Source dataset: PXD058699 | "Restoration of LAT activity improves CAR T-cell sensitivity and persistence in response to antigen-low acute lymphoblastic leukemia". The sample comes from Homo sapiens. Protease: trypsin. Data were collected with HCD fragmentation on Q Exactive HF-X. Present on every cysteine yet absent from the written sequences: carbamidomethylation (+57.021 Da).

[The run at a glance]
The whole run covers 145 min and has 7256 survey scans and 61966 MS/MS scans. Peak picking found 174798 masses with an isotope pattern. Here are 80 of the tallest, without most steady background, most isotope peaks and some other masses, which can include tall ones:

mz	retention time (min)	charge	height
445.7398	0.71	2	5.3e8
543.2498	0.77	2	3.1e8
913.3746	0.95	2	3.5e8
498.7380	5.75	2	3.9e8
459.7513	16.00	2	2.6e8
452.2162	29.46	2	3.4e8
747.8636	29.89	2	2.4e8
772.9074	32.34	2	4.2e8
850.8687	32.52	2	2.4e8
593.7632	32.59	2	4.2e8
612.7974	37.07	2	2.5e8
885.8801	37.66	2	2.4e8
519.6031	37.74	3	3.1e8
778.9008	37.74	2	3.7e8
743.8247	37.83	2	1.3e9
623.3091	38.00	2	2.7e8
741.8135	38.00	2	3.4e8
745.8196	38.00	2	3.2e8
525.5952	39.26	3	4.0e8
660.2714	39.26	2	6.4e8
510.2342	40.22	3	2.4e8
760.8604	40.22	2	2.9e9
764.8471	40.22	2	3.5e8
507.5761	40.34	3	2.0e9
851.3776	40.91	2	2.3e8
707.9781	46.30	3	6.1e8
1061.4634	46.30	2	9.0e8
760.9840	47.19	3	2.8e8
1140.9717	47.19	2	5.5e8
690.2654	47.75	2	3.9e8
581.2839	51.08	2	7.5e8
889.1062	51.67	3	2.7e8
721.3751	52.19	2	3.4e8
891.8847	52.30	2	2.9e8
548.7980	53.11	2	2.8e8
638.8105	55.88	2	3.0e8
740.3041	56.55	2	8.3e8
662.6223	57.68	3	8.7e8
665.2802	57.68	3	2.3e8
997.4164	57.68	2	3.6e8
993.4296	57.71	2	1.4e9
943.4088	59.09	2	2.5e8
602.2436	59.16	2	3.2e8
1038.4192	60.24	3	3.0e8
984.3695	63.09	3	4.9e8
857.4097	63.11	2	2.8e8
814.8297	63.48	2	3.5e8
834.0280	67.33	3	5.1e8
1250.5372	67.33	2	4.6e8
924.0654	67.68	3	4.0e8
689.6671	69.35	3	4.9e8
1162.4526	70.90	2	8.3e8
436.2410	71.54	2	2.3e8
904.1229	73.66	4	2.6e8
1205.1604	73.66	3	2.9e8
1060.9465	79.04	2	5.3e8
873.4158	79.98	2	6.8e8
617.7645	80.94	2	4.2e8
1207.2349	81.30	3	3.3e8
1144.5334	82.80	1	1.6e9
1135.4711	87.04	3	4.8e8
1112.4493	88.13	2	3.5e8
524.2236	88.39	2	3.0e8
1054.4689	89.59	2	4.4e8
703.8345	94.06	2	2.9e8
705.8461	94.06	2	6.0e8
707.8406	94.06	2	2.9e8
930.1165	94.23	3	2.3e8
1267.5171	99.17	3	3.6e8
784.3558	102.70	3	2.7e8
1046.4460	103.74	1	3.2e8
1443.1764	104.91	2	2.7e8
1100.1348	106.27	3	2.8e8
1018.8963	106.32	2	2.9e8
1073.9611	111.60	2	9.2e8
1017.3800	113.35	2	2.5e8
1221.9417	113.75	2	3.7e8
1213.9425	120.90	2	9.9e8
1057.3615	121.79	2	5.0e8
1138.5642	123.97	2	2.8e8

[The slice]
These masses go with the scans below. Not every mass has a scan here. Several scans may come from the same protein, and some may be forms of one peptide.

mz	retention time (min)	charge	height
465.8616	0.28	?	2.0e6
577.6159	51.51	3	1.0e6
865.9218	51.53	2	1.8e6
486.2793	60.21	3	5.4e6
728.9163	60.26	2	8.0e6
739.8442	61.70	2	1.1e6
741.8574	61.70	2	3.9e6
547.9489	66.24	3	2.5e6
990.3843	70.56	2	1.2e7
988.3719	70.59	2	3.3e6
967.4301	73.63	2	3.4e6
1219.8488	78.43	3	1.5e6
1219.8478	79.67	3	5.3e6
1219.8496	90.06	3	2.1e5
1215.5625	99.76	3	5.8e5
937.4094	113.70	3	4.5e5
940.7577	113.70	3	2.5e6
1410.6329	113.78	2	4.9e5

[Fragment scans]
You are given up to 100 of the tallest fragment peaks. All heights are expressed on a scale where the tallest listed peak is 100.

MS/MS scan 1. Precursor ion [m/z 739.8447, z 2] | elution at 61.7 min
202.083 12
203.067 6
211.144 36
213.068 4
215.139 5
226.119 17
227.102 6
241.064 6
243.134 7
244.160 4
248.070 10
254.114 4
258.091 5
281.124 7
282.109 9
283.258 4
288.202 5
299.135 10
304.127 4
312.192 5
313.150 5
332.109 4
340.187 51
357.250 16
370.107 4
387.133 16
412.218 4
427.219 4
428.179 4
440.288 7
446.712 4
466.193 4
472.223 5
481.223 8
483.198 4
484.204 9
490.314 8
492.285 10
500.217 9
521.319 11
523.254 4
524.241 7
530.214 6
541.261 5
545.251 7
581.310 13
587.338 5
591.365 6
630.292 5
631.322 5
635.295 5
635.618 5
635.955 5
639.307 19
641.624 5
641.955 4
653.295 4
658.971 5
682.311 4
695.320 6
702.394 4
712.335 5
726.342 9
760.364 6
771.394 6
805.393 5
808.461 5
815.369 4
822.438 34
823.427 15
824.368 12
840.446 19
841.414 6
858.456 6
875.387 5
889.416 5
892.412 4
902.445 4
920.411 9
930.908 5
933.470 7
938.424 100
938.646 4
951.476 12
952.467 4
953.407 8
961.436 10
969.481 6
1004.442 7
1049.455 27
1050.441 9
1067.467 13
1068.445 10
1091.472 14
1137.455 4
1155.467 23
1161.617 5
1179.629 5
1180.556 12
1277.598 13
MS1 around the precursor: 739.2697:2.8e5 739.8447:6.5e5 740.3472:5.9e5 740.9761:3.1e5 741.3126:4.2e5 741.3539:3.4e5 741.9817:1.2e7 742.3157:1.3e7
Match: NSPLEPDTST[Phospho]PLK
Confidence: highly likely
Alternatives: NSPLEPDTS[Phospho]TPLK (less likely); NSPLEPDT[Phospho]STPLK (less likely)
From: Histone acetyltransferase KAT6A (KAT6A, Q92794)
Fragment ions for the first candidate: [(357.25, "y3 +PLK"), (726.34, "y6 +TST[Phospho]"), (938.42, "y8 +PD"), (1067.47, "y9 +E"), (1180.56, "y10 +L"), (1277.60, "y11 +P"), (639.31, "y11^2+"), (202.08, "b2 +NS"), (299.14, "b3 +P"), (412.22, "b4 +L"), (541.26, "b5 +E"), (440.29, "y4-H3PO4"), (840.45, "y8-H3PO4"), (920.41, "y8-H2O"), (969.48, "y9-H3PO4"), (1049.46, "y9-H2O"), (1050.44, "y9-NH3"), (1179.63, "y11-H3PO4"), (630.29, "y11-H2O^2+"), (281.12, "b3-H2O"), (282.11, "b3-NH3"), (523.25, "b5-H2O"), (524.24, "b5-NH3"), (340.19, "int(PLE)"), (427.22, "int(SPLE)")]

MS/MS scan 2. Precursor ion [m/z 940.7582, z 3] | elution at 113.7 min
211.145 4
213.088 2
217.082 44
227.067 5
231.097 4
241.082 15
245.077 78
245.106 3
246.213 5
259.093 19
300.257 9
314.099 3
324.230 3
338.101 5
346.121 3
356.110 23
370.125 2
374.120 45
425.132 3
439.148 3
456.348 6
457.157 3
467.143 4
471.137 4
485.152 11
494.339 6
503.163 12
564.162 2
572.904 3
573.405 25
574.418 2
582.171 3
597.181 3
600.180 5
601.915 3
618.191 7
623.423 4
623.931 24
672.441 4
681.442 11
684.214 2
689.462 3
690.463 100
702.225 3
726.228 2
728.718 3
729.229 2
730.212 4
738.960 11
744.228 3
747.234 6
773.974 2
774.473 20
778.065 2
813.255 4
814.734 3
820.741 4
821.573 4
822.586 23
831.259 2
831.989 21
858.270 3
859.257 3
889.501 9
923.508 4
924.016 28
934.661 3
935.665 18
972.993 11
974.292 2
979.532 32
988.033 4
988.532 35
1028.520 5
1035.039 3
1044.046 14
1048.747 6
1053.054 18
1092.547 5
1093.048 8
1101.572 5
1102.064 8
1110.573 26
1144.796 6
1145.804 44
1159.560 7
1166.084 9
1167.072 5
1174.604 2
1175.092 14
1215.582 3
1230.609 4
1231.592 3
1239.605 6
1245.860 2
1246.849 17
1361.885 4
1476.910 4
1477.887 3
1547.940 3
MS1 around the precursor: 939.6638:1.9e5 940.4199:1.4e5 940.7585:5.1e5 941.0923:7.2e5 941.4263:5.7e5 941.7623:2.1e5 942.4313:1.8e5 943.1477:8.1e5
Match: DEEEDEES[Phospho]DDADDTPILK[Label:2H(4)]PVSLLR[Label:13C(6)]
Confidence: almost certain
From: Histone acetyltransferase KAT6A (KAT6A, Q92794)
Fragment ions: [(494.34, "y4"), (690.46, "y6 +PV"), (822.59, "y7 +K[Label:2H(4)]"), (935.67, "y8 +L"), (1048.75, "y9 +I"), (1145.80, "y10 +P"), (573.41, "y10^2+"), (1246.85, "y11 +T"), (623.93, "y11^2+"), (1361.89, "y12 +D"), (681.44, "y12^2+"), (1476.91, "y13 +D"), (738.96, "y13^2+"), (1547.94, "y14 +A"), (774.47, "y14^2+"), (831.99, "y15^2+ +D"), (889.50, "y16^2+ +D"), (972.99, "y17^2+ +S[Phospho]"), (1159.56, "y20^2+ +DEE"), (245.08, "b2 +DE"), (374.12, "b3 +E"), (503.16, "b4 +E"), (618.19, "b5 +D"), (747.23, "b6 +E"), (672.44, "y6-H2O"), (924.02, "y17-H3PO4^2+"), (988.53, "y18-H3PO4^2+"), (1028.52, "y18-H2O^2+"), (1053.05, "y19-H3PO4^2+"), (1093.05, "y19-H2O^2+"), (1110.57, "y20-H3PO4^2+"), (1175.09, "y21-H3PO4^2+"), (1215.58, "y21-NH3^2+"), (1239.61, "y22-H3PO4^2+"), (227.07, "b2-H2O"), (356.11, "b3-H2O"), (485.15, "b4-H2O"), (600.18, "b5-H2O"), (729.23, "b6-H2O"), (858.27, "b7-H2O"), (217.08, "a2"), (346.12, "a3"), (211.15, "int(PI)"), (231.10, "int(EE-CO)"), (241.08, "int(EE-H2O)"), (246.21, "int(LK[Label:2H(4)])"), (259.09, "int(EE)"), (324.23, "int(PIL)"), (456.35, "int(PILK[Label:2H(4)])")]

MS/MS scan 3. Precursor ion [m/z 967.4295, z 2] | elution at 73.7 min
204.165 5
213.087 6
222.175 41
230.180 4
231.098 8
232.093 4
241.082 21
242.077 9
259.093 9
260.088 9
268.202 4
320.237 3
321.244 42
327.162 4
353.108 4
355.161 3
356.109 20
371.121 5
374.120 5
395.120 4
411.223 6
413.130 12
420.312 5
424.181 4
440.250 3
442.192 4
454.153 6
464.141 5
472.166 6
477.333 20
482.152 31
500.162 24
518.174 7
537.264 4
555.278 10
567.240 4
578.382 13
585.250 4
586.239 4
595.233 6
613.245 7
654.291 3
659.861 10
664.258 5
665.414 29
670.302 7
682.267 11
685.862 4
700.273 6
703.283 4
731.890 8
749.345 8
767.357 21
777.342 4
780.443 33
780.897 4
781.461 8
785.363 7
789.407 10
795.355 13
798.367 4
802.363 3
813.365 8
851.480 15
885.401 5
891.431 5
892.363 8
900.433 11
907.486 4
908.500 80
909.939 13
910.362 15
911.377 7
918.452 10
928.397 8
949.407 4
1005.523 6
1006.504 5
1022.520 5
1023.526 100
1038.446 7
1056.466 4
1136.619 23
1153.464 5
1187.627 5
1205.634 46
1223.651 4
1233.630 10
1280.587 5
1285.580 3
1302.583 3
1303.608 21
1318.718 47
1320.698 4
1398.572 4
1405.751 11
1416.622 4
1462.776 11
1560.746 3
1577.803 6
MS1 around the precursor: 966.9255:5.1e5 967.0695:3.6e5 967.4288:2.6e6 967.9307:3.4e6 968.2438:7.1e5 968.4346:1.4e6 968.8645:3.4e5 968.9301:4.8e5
Match: EEDGSLS[Phospho]LDGADSTGVVAK[Label:2H(4)]
Confidence: almost certain
From: Transcription intermediary factor 1-beta (TRIM28, Q13263)
Fragment ions: [(222.18, "y2 +AK[Label:2H(4)]"), (321.24, "y3 +V"), (420.31, "y4 +V"), (477.33, "y5 +G"), (578.38, "y6 +T"), (665.41, "y7 +S"), (780.44, "y8 +D"), (851.48, "y9 +A"), (908.50, "y10 +G"), (1023.53, "y11 +D"), (1136.62, "y12 +L"), (1303.61, "y13 +S[Phospho]"), (1560.75, "y16 +GSL"), (259.09, "b2 +EE"), (374.12, "b3 +D"), (518.17, "b5 +GS"), (204.17, "y2-H2O"), (1005.52, "y11-H2O"), (1006.50, "y11-NH3"), (1205.63, "y13-H3PO4"), (1318.72, "y14-H3PO4"), (659.86, "y14-H3PO4^2+"), (1405.75, "y15-H3PO4"), (1462.78, "y16-H3PO4"), (731.89, "y16-H3PO4^2+"), (1577.80, "y17-H3PO4"), (789.41, "y17-H3PO4^2+"), (241.08, "b2-H2O"), (356.11, "b3-H2O"), (413.13, "b4-H2O"), (500.16, "b5-H2O"), (613.25, "b6-H2O"), (700.27, "b7-H3PO4"), (813.37, "b8-H3PO4"), (928.40, "b9-H3PO4"), (231.10, "a2"), (918.45, "precursor-H3PO4^2+"), (242.08, "int(DGS-H2O)"), (260.09, "int(DGS)")]

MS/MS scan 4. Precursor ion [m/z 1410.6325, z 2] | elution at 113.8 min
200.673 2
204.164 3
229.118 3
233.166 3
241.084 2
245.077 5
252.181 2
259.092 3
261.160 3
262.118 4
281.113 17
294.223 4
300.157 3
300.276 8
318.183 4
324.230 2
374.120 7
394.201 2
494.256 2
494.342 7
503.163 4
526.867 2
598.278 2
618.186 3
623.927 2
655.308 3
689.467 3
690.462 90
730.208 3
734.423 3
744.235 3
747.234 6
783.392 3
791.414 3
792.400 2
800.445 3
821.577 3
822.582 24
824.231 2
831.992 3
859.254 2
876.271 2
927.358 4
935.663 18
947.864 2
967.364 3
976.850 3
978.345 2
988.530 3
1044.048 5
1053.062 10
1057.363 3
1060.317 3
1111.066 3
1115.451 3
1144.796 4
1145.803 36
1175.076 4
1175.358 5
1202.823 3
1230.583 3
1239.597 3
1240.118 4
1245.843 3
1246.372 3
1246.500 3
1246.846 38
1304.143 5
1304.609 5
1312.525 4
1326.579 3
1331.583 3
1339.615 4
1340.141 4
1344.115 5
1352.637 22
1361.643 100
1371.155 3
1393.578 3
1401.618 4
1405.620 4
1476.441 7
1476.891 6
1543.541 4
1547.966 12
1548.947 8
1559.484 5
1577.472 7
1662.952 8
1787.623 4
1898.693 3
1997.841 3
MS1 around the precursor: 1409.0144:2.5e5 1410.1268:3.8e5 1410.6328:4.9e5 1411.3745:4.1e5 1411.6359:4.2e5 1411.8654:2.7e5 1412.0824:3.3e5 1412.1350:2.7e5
Same neutral mass as scan 2, at another charge and at about the same time. Recurring here: that scan's y6, y7, y8, y10, y11, y13, y14 and y15^2+.
Match: DEEEDEES[Phospho]DDADDTPILK[Label:2H(4)]PVSLLR[Label:13C(6)]
Confidence: almost certain
From: Histone acetyltransferase KAT6A (KAT6A, Q92794)
Fragment ions: [(294.22, "y2 +LR[Label:13C(6)]"), (494.34, "y4 +SL"), (690.46, "y6 +PV"), (822.58, "y7 +K[Label:2H(4)]"), (935.66, "y8 +L"), (1145.80, "y10 +PI"), (1246.85, "y11 +T"), (1476.89, "y13 +DD"), (1547.97, "y14 +A"), (1662.95, "y15 +D"), (831.99, "y15^2+"), (245.08, "b2 +DE"), (374.12, "b3 +E"), (503.16, "b4 +E"), (618.19, "b5 +D"), (747.23, "b6 +E"), (876.27, "b7 +E"), (988.53, "y18-H3PO4^2+"), (1053.06, "y19-H3PO4^2+"), (1175.08, "y21-H3PO4^2+"), (1239.60, "y22-H3PO4^2+"), (1304.14, "y23-H3PO4^2+"), (1344.12, "y23-H2O^2+"), (1060.32, "b9-H3PO4"), (1175.36, "b10-H3PO4"), (1246.37, "b11-H3PO4"), (1476.44, "b13-H3PO4"), (1577.47, "b14-H3PO4"), (1787.62, "b16-H3PO4"), (1361.64, "precursor-H3PO4^2+"), (1401.62, "precursor-H2O^2+"), (241.08, "int(EE-H2O)"), (259.09, "int(EE)"), (324.23, "int(PIL)")]

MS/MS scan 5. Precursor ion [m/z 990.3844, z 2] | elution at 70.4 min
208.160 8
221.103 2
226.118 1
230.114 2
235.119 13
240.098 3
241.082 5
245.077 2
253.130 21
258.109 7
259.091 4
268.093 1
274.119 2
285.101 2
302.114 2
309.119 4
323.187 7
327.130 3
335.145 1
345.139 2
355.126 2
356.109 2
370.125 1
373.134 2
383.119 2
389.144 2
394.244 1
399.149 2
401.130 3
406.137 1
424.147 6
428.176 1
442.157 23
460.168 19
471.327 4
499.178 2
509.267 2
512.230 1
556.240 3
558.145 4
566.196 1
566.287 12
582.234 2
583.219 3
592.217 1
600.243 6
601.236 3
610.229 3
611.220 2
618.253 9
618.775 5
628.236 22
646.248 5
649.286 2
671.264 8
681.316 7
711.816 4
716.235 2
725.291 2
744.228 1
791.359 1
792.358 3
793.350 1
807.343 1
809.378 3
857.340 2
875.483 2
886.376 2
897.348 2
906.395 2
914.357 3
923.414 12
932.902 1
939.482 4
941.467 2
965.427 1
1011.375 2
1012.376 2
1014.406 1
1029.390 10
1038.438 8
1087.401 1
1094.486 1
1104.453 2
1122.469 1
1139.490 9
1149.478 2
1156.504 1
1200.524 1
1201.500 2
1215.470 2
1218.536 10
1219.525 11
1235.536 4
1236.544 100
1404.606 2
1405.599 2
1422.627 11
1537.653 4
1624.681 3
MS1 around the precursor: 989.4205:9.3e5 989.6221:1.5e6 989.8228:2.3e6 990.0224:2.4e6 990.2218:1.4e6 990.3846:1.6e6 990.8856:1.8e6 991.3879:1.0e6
Match: SS[Phospho]TSDWPTDNQDGWDGK[Label:2H(4)]
Confidence: about even
Alternatives: S[Phospho]STSDWPTDNQDGWDGK[Label:2H(4)] (less likely); SST[Phospho]SDWPTDNQDGWDGK[Label:2H(4)] (less likely)
From: Histone acetyltransferase KAT6A (KAT6A, Q92794)
Fragment ions for the first candidate: [(208.16, "y2 +GK[Label:2H(4)]"), (323.19, "y3 +D"), (509.27, "y4 +W"), (566.29, "y5 +G"), (681.32, "y6 +D"), (809.38, "y7 +Q"), (923.41, "y8 +N"), (1038.44, "y9 +D"), (1139.49, "y10 +T"), (1236.54, "y11 +P"), (618.78, "y11^2+"), (1422.63, "y12 +W"), (711.82, "y12^2+"), (1537.65, "y13 +D"), (1624.68, "y14 +S"), (558.15, "b5"), (744.23, "b6 +W"), (791.36, "y7-H2O"), (906.40, "y8-NH3"), (1122.47, "y10-NH3"), (1218.54, "y11-H2O"), (1219.53, "y11-NH3"), (1404.61, "y12-H2O"), (1405.60, "y12-NH3"), (258.11, "b3-H3PO4"), (345.14, "b4-H3PO4"), (460.17, "b5-H3PO4"), (646.25, "b6-H3PO4"), (716.24, "a6"), (274.12, "int(DW-CO)"), (302.11, "int(DW)"), (389.14, "int(SDW)"), (428.18, "int(PTDN)"), (556.24, "int(PTDNQ)"), (671.26, "int(PTDNQD)")]

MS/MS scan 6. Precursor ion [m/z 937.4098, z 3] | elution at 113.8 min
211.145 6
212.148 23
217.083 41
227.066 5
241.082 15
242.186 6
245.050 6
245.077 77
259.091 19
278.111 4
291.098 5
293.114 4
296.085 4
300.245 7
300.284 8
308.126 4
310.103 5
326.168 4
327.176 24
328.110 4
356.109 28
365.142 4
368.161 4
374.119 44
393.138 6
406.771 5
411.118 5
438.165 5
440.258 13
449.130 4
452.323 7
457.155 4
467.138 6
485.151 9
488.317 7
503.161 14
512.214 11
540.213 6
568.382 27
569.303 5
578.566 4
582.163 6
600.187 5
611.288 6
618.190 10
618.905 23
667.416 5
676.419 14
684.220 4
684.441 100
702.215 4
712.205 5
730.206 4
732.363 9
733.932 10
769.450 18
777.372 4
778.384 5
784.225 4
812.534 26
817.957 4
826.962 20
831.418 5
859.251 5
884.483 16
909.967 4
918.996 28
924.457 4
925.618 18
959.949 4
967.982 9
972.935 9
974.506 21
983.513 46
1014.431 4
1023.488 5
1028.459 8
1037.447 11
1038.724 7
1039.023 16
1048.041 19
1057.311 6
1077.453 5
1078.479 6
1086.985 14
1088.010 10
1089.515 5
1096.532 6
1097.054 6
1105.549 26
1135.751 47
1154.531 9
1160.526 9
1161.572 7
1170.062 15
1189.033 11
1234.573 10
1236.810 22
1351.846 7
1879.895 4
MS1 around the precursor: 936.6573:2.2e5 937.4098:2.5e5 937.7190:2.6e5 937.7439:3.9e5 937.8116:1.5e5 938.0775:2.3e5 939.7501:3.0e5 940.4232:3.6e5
Compared with scan 4, this peptide measures about 10.04 Da lighter. The peaks in common include that scan's b2, b3, b4 and b5. Shifted by that mass, divided by the ion's charge: scan 4's y7 to 812.53, y8 to 925.62, y10 to 1135.75, y11 to 1236.81, y15^2+ to 826.96.
Match: DEEEDEES[Phospho]DDADDTPILKPVSLLR
Confidence: almost certain
From: Histone acetyltransferase KAT6A (KAT6A, Q92794)
Fragment ions: [(488.32, "y4"), (684.44, "y6 +PV"), (812.53, "y7 +K"), (406.77, "y7^2+"), (925.62, "y8 +L"), (1135.75, "y10 +PI"), (568.38, "y10^2+"), (1236.81, "y11 +T"), (618.91, "y11^2+"), (1351.85, "y12 +D"), (676.42, "y12^2+"), (733.93, "y13^2+ +D"), (769.45, "y14^2+ +A"), (826.96, "y15^2+ +D"), (884.48, "y16^2+ +D"), (967.98, "y17^2+ +S[Phospho]"), (1154.53, "y20^2+ +DEE"), (245.08, "b2 +DE"), (374.12, "b3 +E"), (503.16, "b4 +E"), (618.19, "b5 +D"), (667.42, "y6-NH3"), (817.96, "y15-H2O^2+"), (919.00, "y17-H3PO4^2+"), (983.51, "y18-H3PO4^2+"), (1023.49, "y18-H2O^2+"), (1048.04, "y19-H3PO4^2+"), (1088.01, "y19-H2O^2+"), (1105.55, "y20-H3PO4^2+"), (1170.06, "y21-H3PO4^2+"), (1234.57, "y22-H3PO4^2+"), (227.07, "b2-H2O"), (356.11, "b3-H2O"), (485.15, "b4-H2O"), (217.08, "a2"), (211.15, "int(PI)"), (241.08, "int(EE-H2O)"), (242.19, "int(LK)"), (259.09, "int(EE)"), (452.32, "int(PILK)")]

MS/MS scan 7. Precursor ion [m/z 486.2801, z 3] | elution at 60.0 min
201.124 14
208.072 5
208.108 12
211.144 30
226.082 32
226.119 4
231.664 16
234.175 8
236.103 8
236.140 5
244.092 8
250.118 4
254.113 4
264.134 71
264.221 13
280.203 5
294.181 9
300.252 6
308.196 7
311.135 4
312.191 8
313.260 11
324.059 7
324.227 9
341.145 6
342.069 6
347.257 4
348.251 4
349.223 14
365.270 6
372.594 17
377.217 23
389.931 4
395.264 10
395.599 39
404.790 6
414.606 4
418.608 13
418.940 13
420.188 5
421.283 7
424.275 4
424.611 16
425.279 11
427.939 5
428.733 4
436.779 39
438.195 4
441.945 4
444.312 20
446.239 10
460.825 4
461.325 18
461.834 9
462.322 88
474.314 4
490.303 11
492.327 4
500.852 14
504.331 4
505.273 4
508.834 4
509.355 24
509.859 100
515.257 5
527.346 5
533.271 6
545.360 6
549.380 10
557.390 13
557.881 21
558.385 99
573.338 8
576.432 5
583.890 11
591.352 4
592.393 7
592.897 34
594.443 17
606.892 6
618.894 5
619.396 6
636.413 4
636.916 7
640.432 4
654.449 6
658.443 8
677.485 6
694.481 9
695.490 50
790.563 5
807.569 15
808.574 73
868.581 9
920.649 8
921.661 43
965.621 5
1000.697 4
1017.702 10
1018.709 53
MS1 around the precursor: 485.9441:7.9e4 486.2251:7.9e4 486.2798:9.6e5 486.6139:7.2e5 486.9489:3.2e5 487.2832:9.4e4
Match: SSS[Phospho]PPILTK[Label:2H(4)]PTLK[Label:2H(4)]
Confidence: highly likely
From: Histone acetyltransferase KAT6A (KAT6A, Q92794)
Fragment ions: [(264.22, "y2 +LK[Label:2H(4)]"), (365.27, "y3 +T"), (462.32, "y4 +P"), (231.66, "y4^2+"), (594.44, "y5 +K[Label:2H(4)]"), (695.49, "y6 +T"), (348.25, "y6^2+"), (808.57, "y7 +L"), (404.79, "y7^2+"), (921.66, "y8 +I"), (1018.71, "y9 +P"), (509.86, "y9^2+"), (558.39, "y10^2+ +P"), (372.59, "y10^3+"), (342.07, "b3 +SSS[Phospho]"), (347.26, "y3-H2O"), (444.31, "y4-H2O"), (576.43, "y5-H2O"), (677.49, "y6-H2O"), (790.56, "y7-H2O"), (1000.70, "y9-H2O"), (500.85, "y9-H2O^2+"), (549.38, "y10-H2O^2+"), (592.90, "y11-H3PO4^2+"), (636.41, "y12-H3PO4^2+"), (244.09, "b3-H3PO4"), (324.06, "b3-H2O"), (341.15, "b4-H3PO4"), (438.20, "b5-H3PO4"), (211.14, "int(PI)"), (234.18, "int(TK[Label:2H(4)])"), (294.18, "int(PTL-H2O)"), (308.20, "int(PPI)"), (312.19, "int(PTL)"), (324.23, "int(PIL)"), (421.28, "int(PPIL)"), (425.28, "int(PILT)"), (654.45, "int(PPILTK[Label:2H(4)])")]

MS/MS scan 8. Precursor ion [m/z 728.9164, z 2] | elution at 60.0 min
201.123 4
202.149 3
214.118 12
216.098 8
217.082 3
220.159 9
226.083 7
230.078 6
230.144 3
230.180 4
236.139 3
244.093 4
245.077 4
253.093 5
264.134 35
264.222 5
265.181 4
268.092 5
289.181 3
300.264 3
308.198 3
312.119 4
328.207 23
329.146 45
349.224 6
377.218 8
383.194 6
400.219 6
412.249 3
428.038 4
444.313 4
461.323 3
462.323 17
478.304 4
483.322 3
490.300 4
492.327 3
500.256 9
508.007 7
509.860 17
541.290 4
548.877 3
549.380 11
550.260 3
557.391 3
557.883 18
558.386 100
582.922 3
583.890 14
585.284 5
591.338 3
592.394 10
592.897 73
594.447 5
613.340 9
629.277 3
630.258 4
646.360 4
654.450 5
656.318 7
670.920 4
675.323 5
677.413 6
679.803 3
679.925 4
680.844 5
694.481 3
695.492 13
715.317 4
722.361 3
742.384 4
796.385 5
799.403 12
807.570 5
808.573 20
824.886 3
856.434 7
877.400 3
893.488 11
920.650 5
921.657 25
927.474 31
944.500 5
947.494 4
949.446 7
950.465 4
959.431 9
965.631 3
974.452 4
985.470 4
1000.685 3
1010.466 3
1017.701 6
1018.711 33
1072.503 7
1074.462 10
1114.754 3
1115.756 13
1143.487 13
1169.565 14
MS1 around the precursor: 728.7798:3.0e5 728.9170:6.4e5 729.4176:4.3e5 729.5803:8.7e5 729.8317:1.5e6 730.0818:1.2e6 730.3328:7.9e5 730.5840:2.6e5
Same neutral mass as scan 7, at another charge and at about the same time. Recurring here: that scan's y4, y5, y6, y7, y8, y9, y9^2+ and y10^2+.
Match: SSS[Phospho]PPILTK[Label:2H(4)]PTLK[Label:2H(4)]
Confidence: highly likely
From: Histone acetyltransferase KAT6A (KAT6A, Q92794)
Fragment ions: [(264.22, "y2 +LK[Label:2H(4)]"), (462.32, "y4 +PT"), (594.45, "y5 +K[Label:2H(4)]"), (695.49, "y6 +T"), (808.57, "y7 +L"), (921.66, "y8 +I"), (1018.71, "y9 +P"), (509.86, "y9^2+"), (1115.76, "y10 +P"), (558.39, "y10^2+"), (444.31, "y4-H2O"), (549.38, "y10-H2O^2+"), (592.90, "y11-H3PO4^2+"), (244.09, "b3-H3PO4"), (679.93, "precursor-H3PO4^2+"), (308.20, "int(PPI)"), (654.45, "int(PPILTK[Label:2H(4)])")]

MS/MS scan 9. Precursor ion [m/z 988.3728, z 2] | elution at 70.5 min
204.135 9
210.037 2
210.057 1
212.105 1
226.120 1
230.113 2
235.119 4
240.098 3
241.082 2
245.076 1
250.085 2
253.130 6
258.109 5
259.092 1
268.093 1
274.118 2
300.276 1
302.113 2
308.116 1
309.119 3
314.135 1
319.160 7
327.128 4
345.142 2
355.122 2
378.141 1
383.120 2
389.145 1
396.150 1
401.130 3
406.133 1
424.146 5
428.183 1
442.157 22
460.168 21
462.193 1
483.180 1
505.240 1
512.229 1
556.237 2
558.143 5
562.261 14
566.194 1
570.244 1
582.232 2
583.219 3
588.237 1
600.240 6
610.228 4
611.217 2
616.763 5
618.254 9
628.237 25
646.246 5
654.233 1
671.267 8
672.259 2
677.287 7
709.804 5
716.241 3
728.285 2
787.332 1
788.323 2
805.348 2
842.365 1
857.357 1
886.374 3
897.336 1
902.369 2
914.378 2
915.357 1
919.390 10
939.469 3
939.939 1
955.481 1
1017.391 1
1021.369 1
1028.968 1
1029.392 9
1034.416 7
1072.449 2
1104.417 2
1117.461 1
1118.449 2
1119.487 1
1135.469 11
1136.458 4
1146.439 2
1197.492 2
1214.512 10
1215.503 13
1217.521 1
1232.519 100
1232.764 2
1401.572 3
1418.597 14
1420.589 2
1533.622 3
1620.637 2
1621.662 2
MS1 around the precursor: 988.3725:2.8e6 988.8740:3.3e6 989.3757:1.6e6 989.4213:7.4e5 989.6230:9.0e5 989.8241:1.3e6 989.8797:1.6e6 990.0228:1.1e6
Match: SS[Phospho]TSDWPTDNQDGWDGK
Confidence: about even
Alternatives: S[Phospho]STSDWPTDNQDGWDGK (less likely); SST[Phospho]SDWPTDNQDGWDGK (less likely); SSTS[Phospho]DWPTDNQDGWDGK (less likely)
From: Histone acetyltransferase KAT6A (KAT6A, Q92794)
Fragment ions for the first candidate: [(204.14, "y2 +GK"), (319.16, "y3 +D"), (505.24, "y4 +W"), (562.26, "y5 +G"), (677.29, "y6 +D"), (805.35, "y7 +Q"), (919.39, "y8 +N"), (1034.42, "y9 +D"), (1135.47, "y10 +T"), (1232.52, "y11 +P"), (616.76, "y11^2+"), (1418.60, "y12 +W"), (709.80, "y12^2+"), (1533.62, "y13 +D"), (558.14, "b5"), (787.33, "y7-H2O"), (788.32, "y7-NH3"), (902.37, "y8-NH3"), (1017.39, "y9-NH3"), (1117.46, "y10-H2O"), (1118.45, "y10-NH3"), (1214.51, "y11-H2O"), (1215.50, "y11-NH3"), (1401.57, "y12-NH3"), (258.11, "b3-H3PO4"), (345.14, "b4-H3PO4"), (460.17, "b5-H3PO4"), (646.25, "b6-H3PO4"), (274.12, "int(DW-CO)"), (302.11, "int(DW)"), (314.14, "int(PTD)"), (389.15, "int(SDW)"), (556.24, "int(PTDNQ)"), (671.27, "int(PTDNQD)")]

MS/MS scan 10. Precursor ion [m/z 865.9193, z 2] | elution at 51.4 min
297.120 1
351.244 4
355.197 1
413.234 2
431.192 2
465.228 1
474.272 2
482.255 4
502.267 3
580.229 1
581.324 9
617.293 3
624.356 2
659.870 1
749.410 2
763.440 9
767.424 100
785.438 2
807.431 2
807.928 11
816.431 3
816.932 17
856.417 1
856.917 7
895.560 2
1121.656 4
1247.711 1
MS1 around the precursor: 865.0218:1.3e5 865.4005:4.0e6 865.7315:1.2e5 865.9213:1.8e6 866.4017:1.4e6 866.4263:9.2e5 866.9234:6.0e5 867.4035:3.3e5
Match: EGQAGS[Phospho]PEK[Label:2H(4)]PLSDLGR[Label:13C(6)]
Confidence: highly likely
From: Histone acetyltransferase KAT6A (KAT6A, Q92794) (or a close relative)
Fragment ions: [(351.24, "y3 +LGR[Label:13C(6)]"), (763.44, "y7"), (895.56, "y8 +K[Label:2H(4)]"), (1121.66, "y10 +PE"), (1247.71, "y12-H3PO4"), (624.36, "y12-H3PO4^2+"), (659.87, "y13-H3PO4^2+"), (297.12, "b3-H2O"), (816.93, "precursor-H3PO4^2+"), (856.92, "precursor-H2O^2+")]

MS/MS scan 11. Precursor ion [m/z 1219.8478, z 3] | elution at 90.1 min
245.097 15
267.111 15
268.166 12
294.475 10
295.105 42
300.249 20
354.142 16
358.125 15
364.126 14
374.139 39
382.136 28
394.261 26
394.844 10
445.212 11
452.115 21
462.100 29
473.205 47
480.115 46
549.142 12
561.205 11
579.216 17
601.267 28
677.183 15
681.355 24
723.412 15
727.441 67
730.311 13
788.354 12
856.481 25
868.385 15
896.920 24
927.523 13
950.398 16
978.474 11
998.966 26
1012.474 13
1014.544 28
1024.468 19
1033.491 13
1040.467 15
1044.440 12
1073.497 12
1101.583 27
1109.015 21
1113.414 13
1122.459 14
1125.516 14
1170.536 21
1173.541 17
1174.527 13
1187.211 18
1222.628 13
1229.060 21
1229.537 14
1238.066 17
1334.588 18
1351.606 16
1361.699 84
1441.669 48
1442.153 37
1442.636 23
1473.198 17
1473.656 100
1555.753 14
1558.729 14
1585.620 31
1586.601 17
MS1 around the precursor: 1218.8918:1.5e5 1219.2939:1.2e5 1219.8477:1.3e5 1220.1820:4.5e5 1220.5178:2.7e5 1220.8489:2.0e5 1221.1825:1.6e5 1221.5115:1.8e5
Match: QGS[Phospho]GSSQPM[Oxidation]EVQEGYGFGSGDDPYSSAEPHVSGVK[Label:2H(4)]
Confidence: about even
Alternatives: QGSGS[Phospho]SQPM[Oxidation]EVQEGYGFGSGDDPYSSAEPHVSGVK[Label:2H(4)] (less likely); QGSGSS[Phospho]QPM[Oxidation]EVQEGYGFGSGDDPYSSAEPHVSGVK[Label:2H(4)] (less likely)
From: Transcription intermediary factor 1-beta (TRIM28, Q13263)
Fragment ions for the first candidate: [(394.26, "y4"), (727.44, "y7 +PHV"), (856.48, "y8 +E"), (927.52, "y9 +A"), (1014.54, "y10 +S"), (1101.58, "y11 +S"), (1361.70, "y13 +PY"), (681.36, "y13^2+"), (896.92, "y18^2+"), (998.97, "y20^2+ +GF"), (1109.02, "y22^2+ +GY"), (1173.54, "y23^2+ +E"), (1351.61, "y26^2+ +EVQ"), (1473.66, "y28^2+ +PM[Oxidation]"), (1229.06, "y24-NH3^2+"), (480.12, "b5-NH3"), (374.14, "int(PM[Oxidation]E)"), (473.21, "int(PM[Oxidation]EV)"), (601.27, "int(PM[Oxidation]EVQ)"), (730.31, "int(PM[Oxidation]EVQE)")]

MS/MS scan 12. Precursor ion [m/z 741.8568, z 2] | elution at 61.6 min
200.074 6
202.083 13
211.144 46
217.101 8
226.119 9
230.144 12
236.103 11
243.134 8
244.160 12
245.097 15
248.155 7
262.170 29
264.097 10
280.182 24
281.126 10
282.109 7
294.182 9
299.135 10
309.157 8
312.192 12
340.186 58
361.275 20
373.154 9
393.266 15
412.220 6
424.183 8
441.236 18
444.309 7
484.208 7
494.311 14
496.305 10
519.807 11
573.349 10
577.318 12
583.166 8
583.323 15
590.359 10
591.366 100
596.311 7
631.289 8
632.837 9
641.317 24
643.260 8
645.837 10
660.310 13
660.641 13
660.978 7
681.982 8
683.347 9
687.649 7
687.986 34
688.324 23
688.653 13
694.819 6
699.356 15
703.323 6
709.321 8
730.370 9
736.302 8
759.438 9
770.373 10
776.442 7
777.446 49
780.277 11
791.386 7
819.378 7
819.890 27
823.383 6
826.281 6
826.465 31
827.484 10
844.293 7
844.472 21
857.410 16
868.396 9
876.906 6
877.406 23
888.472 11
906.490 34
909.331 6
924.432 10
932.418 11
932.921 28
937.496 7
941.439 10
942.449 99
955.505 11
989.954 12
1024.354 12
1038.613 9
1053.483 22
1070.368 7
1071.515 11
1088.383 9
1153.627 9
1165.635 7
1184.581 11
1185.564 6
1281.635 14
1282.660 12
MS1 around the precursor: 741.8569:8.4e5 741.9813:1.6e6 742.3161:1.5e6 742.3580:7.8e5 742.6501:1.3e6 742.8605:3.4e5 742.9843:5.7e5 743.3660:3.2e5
Compared with scan 1, the neutral mass is about 4.02 Da heavier. Recurring here: that scan's b2, b3 and b4. Shifted by that mass: that scan's y3 to 361.28, y6 to 730.37, y8 to 942.45, y10 to 1184.58, y11 to 1281.64.
Match: NSPLEPDTST[Phospho]PLK[Label:2H(4)]
Confidence: highly likely
Alternatives: NSPLEPDTS[Phospho]TPLK[Label:2H(4)] (less likely); NSPLEPDT[Phospho]STPLK[Label:2H(4)] (less likely)
From: Histone acetyltransferase KAT6A (KAT6A, Q92794)
Fragment ions for the first candidate: [(361.28, "y3 +PLK[Label:2H(4)]"), (730.37, "y6 +TST[Phospho]"), (942.45, "y8 +PD"), (1184.58, "y10 +LE"), (1281.64, "y11 +P"), (641.32, "y11^2+"), (202.08, "b2 +NS"), (299.14, "b3 +P"), (412.22, "b4 +L"), (444.31, "y4-H3PO4"), (844.47, "y8-H3PO4"), (924.43, "y8-H2O"), (1053.48, "y9-H2O"), (281.13, "b3-H2O"), (282.11, "b3-NH3"), (340.19, "int(PLE)")]

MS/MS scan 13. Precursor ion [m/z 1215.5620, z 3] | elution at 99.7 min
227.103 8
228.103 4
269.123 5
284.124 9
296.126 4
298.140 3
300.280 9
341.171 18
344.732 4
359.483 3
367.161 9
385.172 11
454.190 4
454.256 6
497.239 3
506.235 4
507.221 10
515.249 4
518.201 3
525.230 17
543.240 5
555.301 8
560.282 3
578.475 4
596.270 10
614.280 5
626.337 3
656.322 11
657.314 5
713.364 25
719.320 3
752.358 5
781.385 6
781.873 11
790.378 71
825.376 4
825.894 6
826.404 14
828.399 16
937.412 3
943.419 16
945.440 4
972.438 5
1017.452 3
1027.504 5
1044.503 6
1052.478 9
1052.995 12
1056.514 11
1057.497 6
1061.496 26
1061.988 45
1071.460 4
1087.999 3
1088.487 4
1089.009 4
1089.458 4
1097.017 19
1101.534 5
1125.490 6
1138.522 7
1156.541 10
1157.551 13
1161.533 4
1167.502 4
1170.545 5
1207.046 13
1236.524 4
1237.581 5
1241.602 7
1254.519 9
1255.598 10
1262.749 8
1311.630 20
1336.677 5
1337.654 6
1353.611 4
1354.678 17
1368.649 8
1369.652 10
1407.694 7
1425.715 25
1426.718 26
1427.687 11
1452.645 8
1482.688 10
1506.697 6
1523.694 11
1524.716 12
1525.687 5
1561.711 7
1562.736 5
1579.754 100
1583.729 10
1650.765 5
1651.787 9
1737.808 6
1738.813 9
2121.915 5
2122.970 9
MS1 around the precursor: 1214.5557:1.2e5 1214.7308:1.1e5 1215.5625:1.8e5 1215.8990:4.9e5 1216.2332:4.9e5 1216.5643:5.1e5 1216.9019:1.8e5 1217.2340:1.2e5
Match: LAS[Phospho]PSGSTSSGLEVVAPEGTSAPGGGPGTLDDSATICR[Label:13C(6)]
Confidence: more likely than not
Alternatives: LASPS[Phospho]GSTSSGLEVVAPEGTSAPGGGPGTLDDSATICR[Label:13C(6)] (less likely); LASPSGS[Phospho]TSSGLEVVAPEGTSAPGGGPGTLDDSATICR[Label:13C(6)] (less likely)
From: Transcription intermediary factor 1-beta (TRIM28, Q13263)
Fragment ions for the first candidate: [(341.17, "y2 +CR[Label:13C(6)]"), (454.26, "y3 +I"), (555.30, "y4 +T"), (626.34, "y5 +A"), (713.36, "y6 +S"), (828.40, "y7 +D"), (943.42, "y8 +D"), (1056.51, "y9 +L"), (1157.55, "y10 +T"), (1311.63, "y12 +PG"), (656.32, "y12^2+"), (1368.65, "y13 +G"), (1482.69, "y15 +GG"), (1579.75, "y16 +P"), (790.38, "y16^2+"), (1650.77, "y17 +A"), (825.89, "y17^2+"), (1737.81, "y18 +S"), (1061.50, "y22^2+"), (1097.02, "y23^2+ +A"), (1125.49, "b12"), (1254.52, "b13 +E"), (1353.61, "b14 +V"), (1452.65, "b15 +V"), (1523.69, "b16 +A"), (1561.71, "y16-H2O"), (1562.74, "y16-NH3"), (781.39, "y16-H2O^2+"), (781.87, "y16-NH3^2+"), (1052.48, "y22-H2O^2+"), (1053.00, "y22-NH3^2+"), (1088.00, "y23-H2O^2+"), (1088.49, "y23-NH3^2+"), (518.20, "b5-H2O"), (1027.50, "b12-H3PO4"), (1156.54, "b13-H3PO4"), (1236.52, "b13-H2O"), (1255.60, "b14-H3PO4"), (1354.68, "b15-H3PO4"), (1425.72, "b16-H3PO4"), (1651.79, "b18-H3PO4"), (227.10, "int(PE)"), (269.12, "int(PGGG)"), (284.12, "int(PEG)"), (298.14, "int(APE)"), (385.17, "int(PEGT)"), (543.24, "int(PEGTSA)"), (1369.65, "y13 isotope"), (1426.72, "b16-H3PO4 isotope"), (1738.81, "y18 isotope")]

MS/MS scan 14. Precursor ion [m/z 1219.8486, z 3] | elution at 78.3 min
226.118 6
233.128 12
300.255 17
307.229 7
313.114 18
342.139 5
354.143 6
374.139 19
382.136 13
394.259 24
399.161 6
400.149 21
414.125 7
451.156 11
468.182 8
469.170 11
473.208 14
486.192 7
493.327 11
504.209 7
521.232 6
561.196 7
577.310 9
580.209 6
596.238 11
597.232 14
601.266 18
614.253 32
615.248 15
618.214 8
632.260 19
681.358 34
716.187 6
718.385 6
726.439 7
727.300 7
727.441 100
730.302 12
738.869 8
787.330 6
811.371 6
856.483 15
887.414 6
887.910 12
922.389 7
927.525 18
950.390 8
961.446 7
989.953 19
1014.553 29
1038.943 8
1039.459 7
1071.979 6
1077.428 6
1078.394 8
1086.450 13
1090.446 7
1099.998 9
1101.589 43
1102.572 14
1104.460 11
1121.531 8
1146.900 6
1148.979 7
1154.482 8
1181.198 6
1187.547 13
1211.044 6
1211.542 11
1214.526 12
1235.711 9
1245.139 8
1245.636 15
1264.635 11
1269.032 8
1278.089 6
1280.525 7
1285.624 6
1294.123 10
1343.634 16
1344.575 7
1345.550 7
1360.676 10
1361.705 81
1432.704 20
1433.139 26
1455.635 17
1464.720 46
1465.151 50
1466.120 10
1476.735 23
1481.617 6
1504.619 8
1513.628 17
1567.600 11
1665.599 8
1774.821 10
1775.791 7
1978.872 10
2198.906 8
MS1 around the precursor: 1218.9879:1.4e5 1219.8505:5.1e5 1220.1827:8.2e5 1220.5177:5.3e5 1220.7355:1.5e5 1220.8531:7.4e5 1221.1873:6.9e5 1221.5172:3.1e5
Match: QGSGSSQPM[Oxidation]EVQEGYGFGS[Phospho]GDDPYSSAEPHVSGVK[Label:2H(4)]
Confidence: almost certain
From: Transcription intermediary factor 1-beta (TRIM28, Q13263)
Fragment ions: [(307.23, "y3 +GVK[Label:2H(4)]"), (394.26, "y4 +S"), (493.33, "y5 +V"), (727.44, "y7 +PH"), (856.48, "y8 +E"), (927.53, "y9 +A"), (1014.55, "y10 +S"), (1101.59, "y11 +S"), (1264.64, "y12 +Y"), (1361.71, "y13 +P"), (681.36, "y13^2+"), (1476.74, "y14 +D"), (738.87, "y14^2+"), (1038.94, "y20^2+"), (1148.98, "y22^2+ +GY"), (1513.63, "y28^2+"), (504.21, "b6"), (632.26, "b7 +Q"), (1104.46, "b11"), (1774.82, "y18-H3PO4"), (887.91, "y18-H3PO4^2+"), (961.45, "y19-H3PO4^2+"), (1978.87, "y20-H3PO4"), (989.95, "y20-H3PO4^2+"), (1100.00, "y22-H3PO4^2+"), (1269.03, "y24-NH3^2+"), (1278.09, "y25-H3PO4^2+"), (1504.62, "y28-H2O^2+"), (313.11, "b4-NH3"), (399.16, "b5-H2O"), (400.15, "b5-NH3"), (486.19, "b6-H2O"), (614.25, "b7-H2O"), (615.25, "b7-NH3"), (1086.45, "b11-H2O"), (1214.53, "b12-H2O"), (226.12, "int(QP)"), (374.14, "int(PM[Oxidation]E)"), (473.21, "int(PM[Oxidation]EV)"), (577.31, "int(PHVSGV)"), (601.27, "int(PM[Oxidation]EVQ)")]

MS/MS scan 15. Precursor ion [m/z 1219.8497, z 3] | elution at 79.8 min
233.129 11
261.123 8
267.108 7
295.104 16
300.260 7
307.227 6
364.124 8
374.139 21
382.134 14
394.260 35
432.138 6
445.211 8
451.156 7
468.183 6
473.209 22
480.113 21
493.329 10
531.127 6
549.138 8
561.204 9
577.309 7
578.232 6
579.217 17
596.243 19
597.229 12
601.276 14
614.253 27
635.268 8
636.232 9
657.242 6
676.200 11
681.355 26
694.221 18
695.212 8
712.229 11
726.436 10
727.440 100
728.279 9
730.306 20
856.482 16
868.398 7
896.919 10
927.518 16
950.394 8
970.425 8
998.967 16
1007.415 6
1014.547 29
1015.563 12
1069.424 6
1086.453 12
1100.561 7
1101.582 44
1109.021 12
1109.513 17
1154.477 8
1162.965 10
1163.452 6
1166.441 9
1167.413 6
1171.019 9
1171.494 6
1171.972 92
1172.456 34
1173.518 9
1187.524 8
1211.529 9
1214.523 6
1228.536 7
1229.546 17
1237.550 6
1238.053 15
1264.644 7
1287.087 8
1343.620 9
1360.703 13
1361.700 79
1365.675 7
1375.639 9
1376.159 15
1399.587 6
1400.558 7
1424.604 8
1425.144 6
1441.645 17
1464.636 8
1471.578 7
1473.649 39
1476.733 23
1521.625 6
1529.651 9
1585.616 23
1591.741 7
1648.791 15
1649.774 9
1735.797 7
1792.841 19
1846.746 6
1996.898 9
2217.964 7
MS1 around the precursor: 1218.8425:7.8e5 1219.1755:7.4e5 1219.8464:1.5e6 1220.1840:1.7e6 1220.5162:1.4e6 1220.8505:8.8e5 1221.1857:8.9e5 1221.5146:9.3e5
Same precursor as scan 14. A modification may sit on another residue here, which would move the fragments between the two sites. The peaks in common include scan 14's y8, y9, y10, y11, y12, y13, y13^2+ and y14.
Match: QGS[Phospho]GSSQPM[Oxidation]EVQEGYGFGSGDDPYSSAEPHVSGVK[Label:2H(4)]
Confidence: more likely than not
Alternatives: QGSGS[Phospho]SQPM[Oxidation]EVQEGYGFGSGDDPYSSAEPHVSGVK[Label:2H(4)] (less likely)
From: Transcription intermediary factor 1-beta (TRIM28, Q13263)
Fragment ions for the first candidate: [(307.23, "y3 +GVK[Label:2H(4)]"), (394.26, "y4 +S"), (493.33, "y5 +V"), (727.44, "y7 +PH"), (856.48, "y8 +E"), (927.52, "y9 +A"), (1014.55, "y10 +S"), (1101.58, "y11 +S"), (1264.64, "y12 +Y"), (1361.70, "y13 +P"), (681.36, "y13^2+"), (1476.73, "y14 +D"), (1591.74, "y15 +D"), (1648.79, "y16 +G"), (1735.80, "y17 +S"), (868.40, "y17^2+"), (1792.84, "y18 +G"), (896.92, "y18^2+"), (1996.90, "y20 +GF"), (998.97, "y20^2+"), (1109.02, "y22^2+ +GY"), (1173.52, "y23^2+ +E"), (1237.55, "y24^2+ +Q"), (1287.09, "y25^2+ +V"), (1425.14, "y27^2+ +M[Oxidation]E"), (1473.65, "y28^2+ +P"), (712.23, "b7"), (1228.54, "y24-H2O^2+"), (1464.64, "y28-H2O^2+"), (480.11, "b5-NH3"), (614.25, "b7-H3PO4"), (694.22, "b7-H2O"), (695.21, "b7-NH3"), (1086.45, "b11-H3PO4"), (1167.41, "b11-NH3"), (1214.52, "b12-H3PO4"), (1400.56, "b14-H3PO4"), (233.13, "int(PY-CO)"), (261.12, "int(PY)"), (374.14, "int(PM[Oxidation]E)"), (473.21, "int(PM[Oxidation]EV)"), (577.31, "int(PHVSGV)"), (635.27, "int(PYSSAE)"), (730.31, "int(PM[Oxidation]EVQE)"), (1109.51, "y22^2+ isotope"), (1238.05, "y24^2+ isotope")]

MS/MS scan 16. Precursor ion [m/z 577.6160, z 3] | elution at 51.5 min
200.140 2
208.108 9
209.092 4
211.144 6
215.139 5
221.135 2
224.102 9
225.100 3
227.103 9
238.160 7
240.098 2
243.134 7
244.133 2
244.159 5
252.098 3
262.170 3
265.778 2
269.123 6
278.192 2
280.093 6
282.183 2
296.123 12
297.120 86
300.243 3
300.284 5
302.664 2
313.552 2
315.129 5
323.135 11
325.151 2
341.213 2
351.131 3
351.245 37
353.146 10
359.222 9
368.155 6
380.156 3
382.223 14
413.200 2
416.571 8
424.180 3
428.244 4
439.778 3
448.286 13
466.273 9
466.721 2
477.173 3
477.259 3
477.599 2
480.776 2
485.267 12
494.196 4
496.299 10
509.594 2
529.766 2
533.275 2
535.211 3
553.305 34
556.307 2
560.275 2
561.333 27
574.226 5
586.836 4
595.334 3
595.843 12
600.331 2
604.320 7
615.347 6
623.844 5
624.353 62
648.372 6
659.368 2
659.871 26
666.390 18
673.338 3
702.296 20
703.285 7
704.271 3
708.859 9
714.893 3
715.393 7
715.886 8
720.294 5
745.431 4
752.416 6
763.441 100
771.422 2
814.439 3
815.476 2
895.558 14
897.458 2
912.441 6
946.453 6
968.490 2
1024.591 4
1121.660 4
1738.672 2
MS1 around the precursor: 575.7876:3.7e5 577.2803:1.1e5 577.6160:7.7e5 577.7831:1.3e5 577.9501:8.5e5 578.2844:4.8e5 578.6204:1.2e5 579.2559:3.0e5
Same neutral mass as scan 10, at another charge and at about the same time. Recurring here: that scan's y3, y7, y8 and y10.
Match: EGQAGS[Phospho]PEK[Label:2H(4)]PLSDLGR[Label:13C(6)]
Confidence: almost certain
From: Histone acetyltransferase KAT6A (KAT6A, Q92794) (or a close relative)
Fragment ions: [(238.16, "y2 +GR[Label:13C(6)]"), (351.25, "y3 +L"), (466.27, "y4 +D"), (553.31, "y5 +S"), (666.39, "y6 +L"), (763.44, "y7 +P"), (382.22, "y7^2+"), (895.56, "y8 +K[Label:2H(4)]"), (448.29, "y8^2+"), (1024.59, "y9 +E"), (1121.66, "y10 +P"), (561.33, "y10^2+"), (673.34, "y12^2+ +GS[Phospho]"), (708.86, "y13^2+ +A"), (315.13, "b3 +EGQ"), (221.14, "y2-NH3"), (648.37, "y6-H2O"), (745.43, "y7-H2O"), (439.78, "y8-NH3^2+"), (595.84, "y11-H3PO4^2+"), (624.35, "y12-H3PO4^2+"), (659.87, "y13-H3PO4^2+"), (752.42, "y15-H3PO4^2+"), (297.12, "b3-H2O"), (368.16, "b4-H2O"), (209.09, "int(PE-H2O)"), (211.14, "int(PL)"), (227.10, "int(PE)"), (244.16, "int(EK[Label:2H(4)]-H2O)"), (262.17, "int(EK[Label:2H(4)])"), (341.21, "int(PEK[Label:2H(4)]-H2O)"), (359.22, "int(PEK[Label:2H(4)])"), (413.20, "int(PLSD)")]

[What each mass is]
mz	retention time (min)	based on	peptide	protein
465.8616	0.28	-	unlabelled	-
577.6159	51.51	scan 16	EGQAGS[Phospho]PEK[Label:2H(4)]PLSDLGR[Label:13C(6)]	KAT6A (or a close relative)
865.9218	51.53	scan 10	EGQAGS[Phospho]PEK[Label:2H(4)]PLSDLGR[Label:13C(6)]	KAT6A (or a close relative)
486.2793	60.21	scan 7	SSS[Phospho]PPILTK[Label:2H(4)]PTLK[Label:2H(4)]	KAT6A
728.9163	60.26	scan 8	SSS[Phospho]PPILTK[Label:2H(4)]PTLK[Label:2H(4)]	KAT6A
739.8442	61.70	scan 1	NSPLEPDTST[Phospho]PLK (site uncertain)	KAT6A
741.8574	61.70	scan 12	NSPLEPDTST[Phospho]PLK[Label:2H(4)] (site uncertain)	KAT6A
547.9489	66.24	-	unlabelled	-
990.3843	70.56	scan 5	SS[Phospho]TSDWPTDNQDGWDGK[Label:2H(4)] (site uncertain)	KAT6A
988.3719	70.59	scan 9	SS[Phospho]TSDWPTDNQDGWDGK (site uncertain)	KAT6A
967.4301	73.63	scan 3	EEDGSLS[Phospho]LDGADSTGVVAK[Label:2H(4)]	TRIM28
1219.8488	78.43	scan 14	QGSGSSQPM[Oxidation]EVQEGYGFGS[Phospho]GDDPYSSAEPHVSGVK[Label:2H(4)]	TRIM28
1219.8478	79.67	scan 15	QGS[Phospho]GSSQPM[Oxidation]EVQEGYGFGSGDDPYSSAEPHVSGVK[Label:2H(4)] (site uncertain)	TRIM28
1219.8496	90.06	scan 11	QGS[Phospho]GSSQPM[Oxidation]EVQEGYGFGSGDDPYSSAEPHVSGVK[Label:2H(4)] (site uncertain)	TRIM28
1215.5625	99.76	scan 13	LAS[Phospho]PSGSTSSGLEVVAPEGTSAPGGGPGTLDDSATICR[Label:13C(6)] (site uncertain)	TRIM28
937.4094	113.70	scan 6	DEEEDEES[Phospho]DDADDTPILKPVSLLR	KAT6A
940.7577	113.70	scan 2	DEEEDEES[Phospho]DDADDTPILK[Label:2H(4)]PVSLLR[Label:13C(6)]	KAT6A
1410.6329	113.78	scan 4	DEEEDEES[Phospho]DDADDTPILK[Label:2H(4)]PVSLLR[Label:13C(6)]	KAT6A

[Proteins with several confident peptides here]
- Scans 1, 2, 4, 5, 6, 7, 8, 9, 10, 12 and 16: 5 peptides of Histone acetyltransferase KAT6A (KAT6A, Q92794). These scans cover residues 447-463, 673-688, 999-1011, 1106-1129 and 1135-1147 of its 2004 residues. 1 of the peptides could also come from a close relative.
- Scans 3, 11, 13, 14 and 15: 3 peptides of Transcription intermediary factor 1-beta (TRIM28, Q13263). These scans cover residues 435-469, 592-629 and 677-695 of its 835 residues.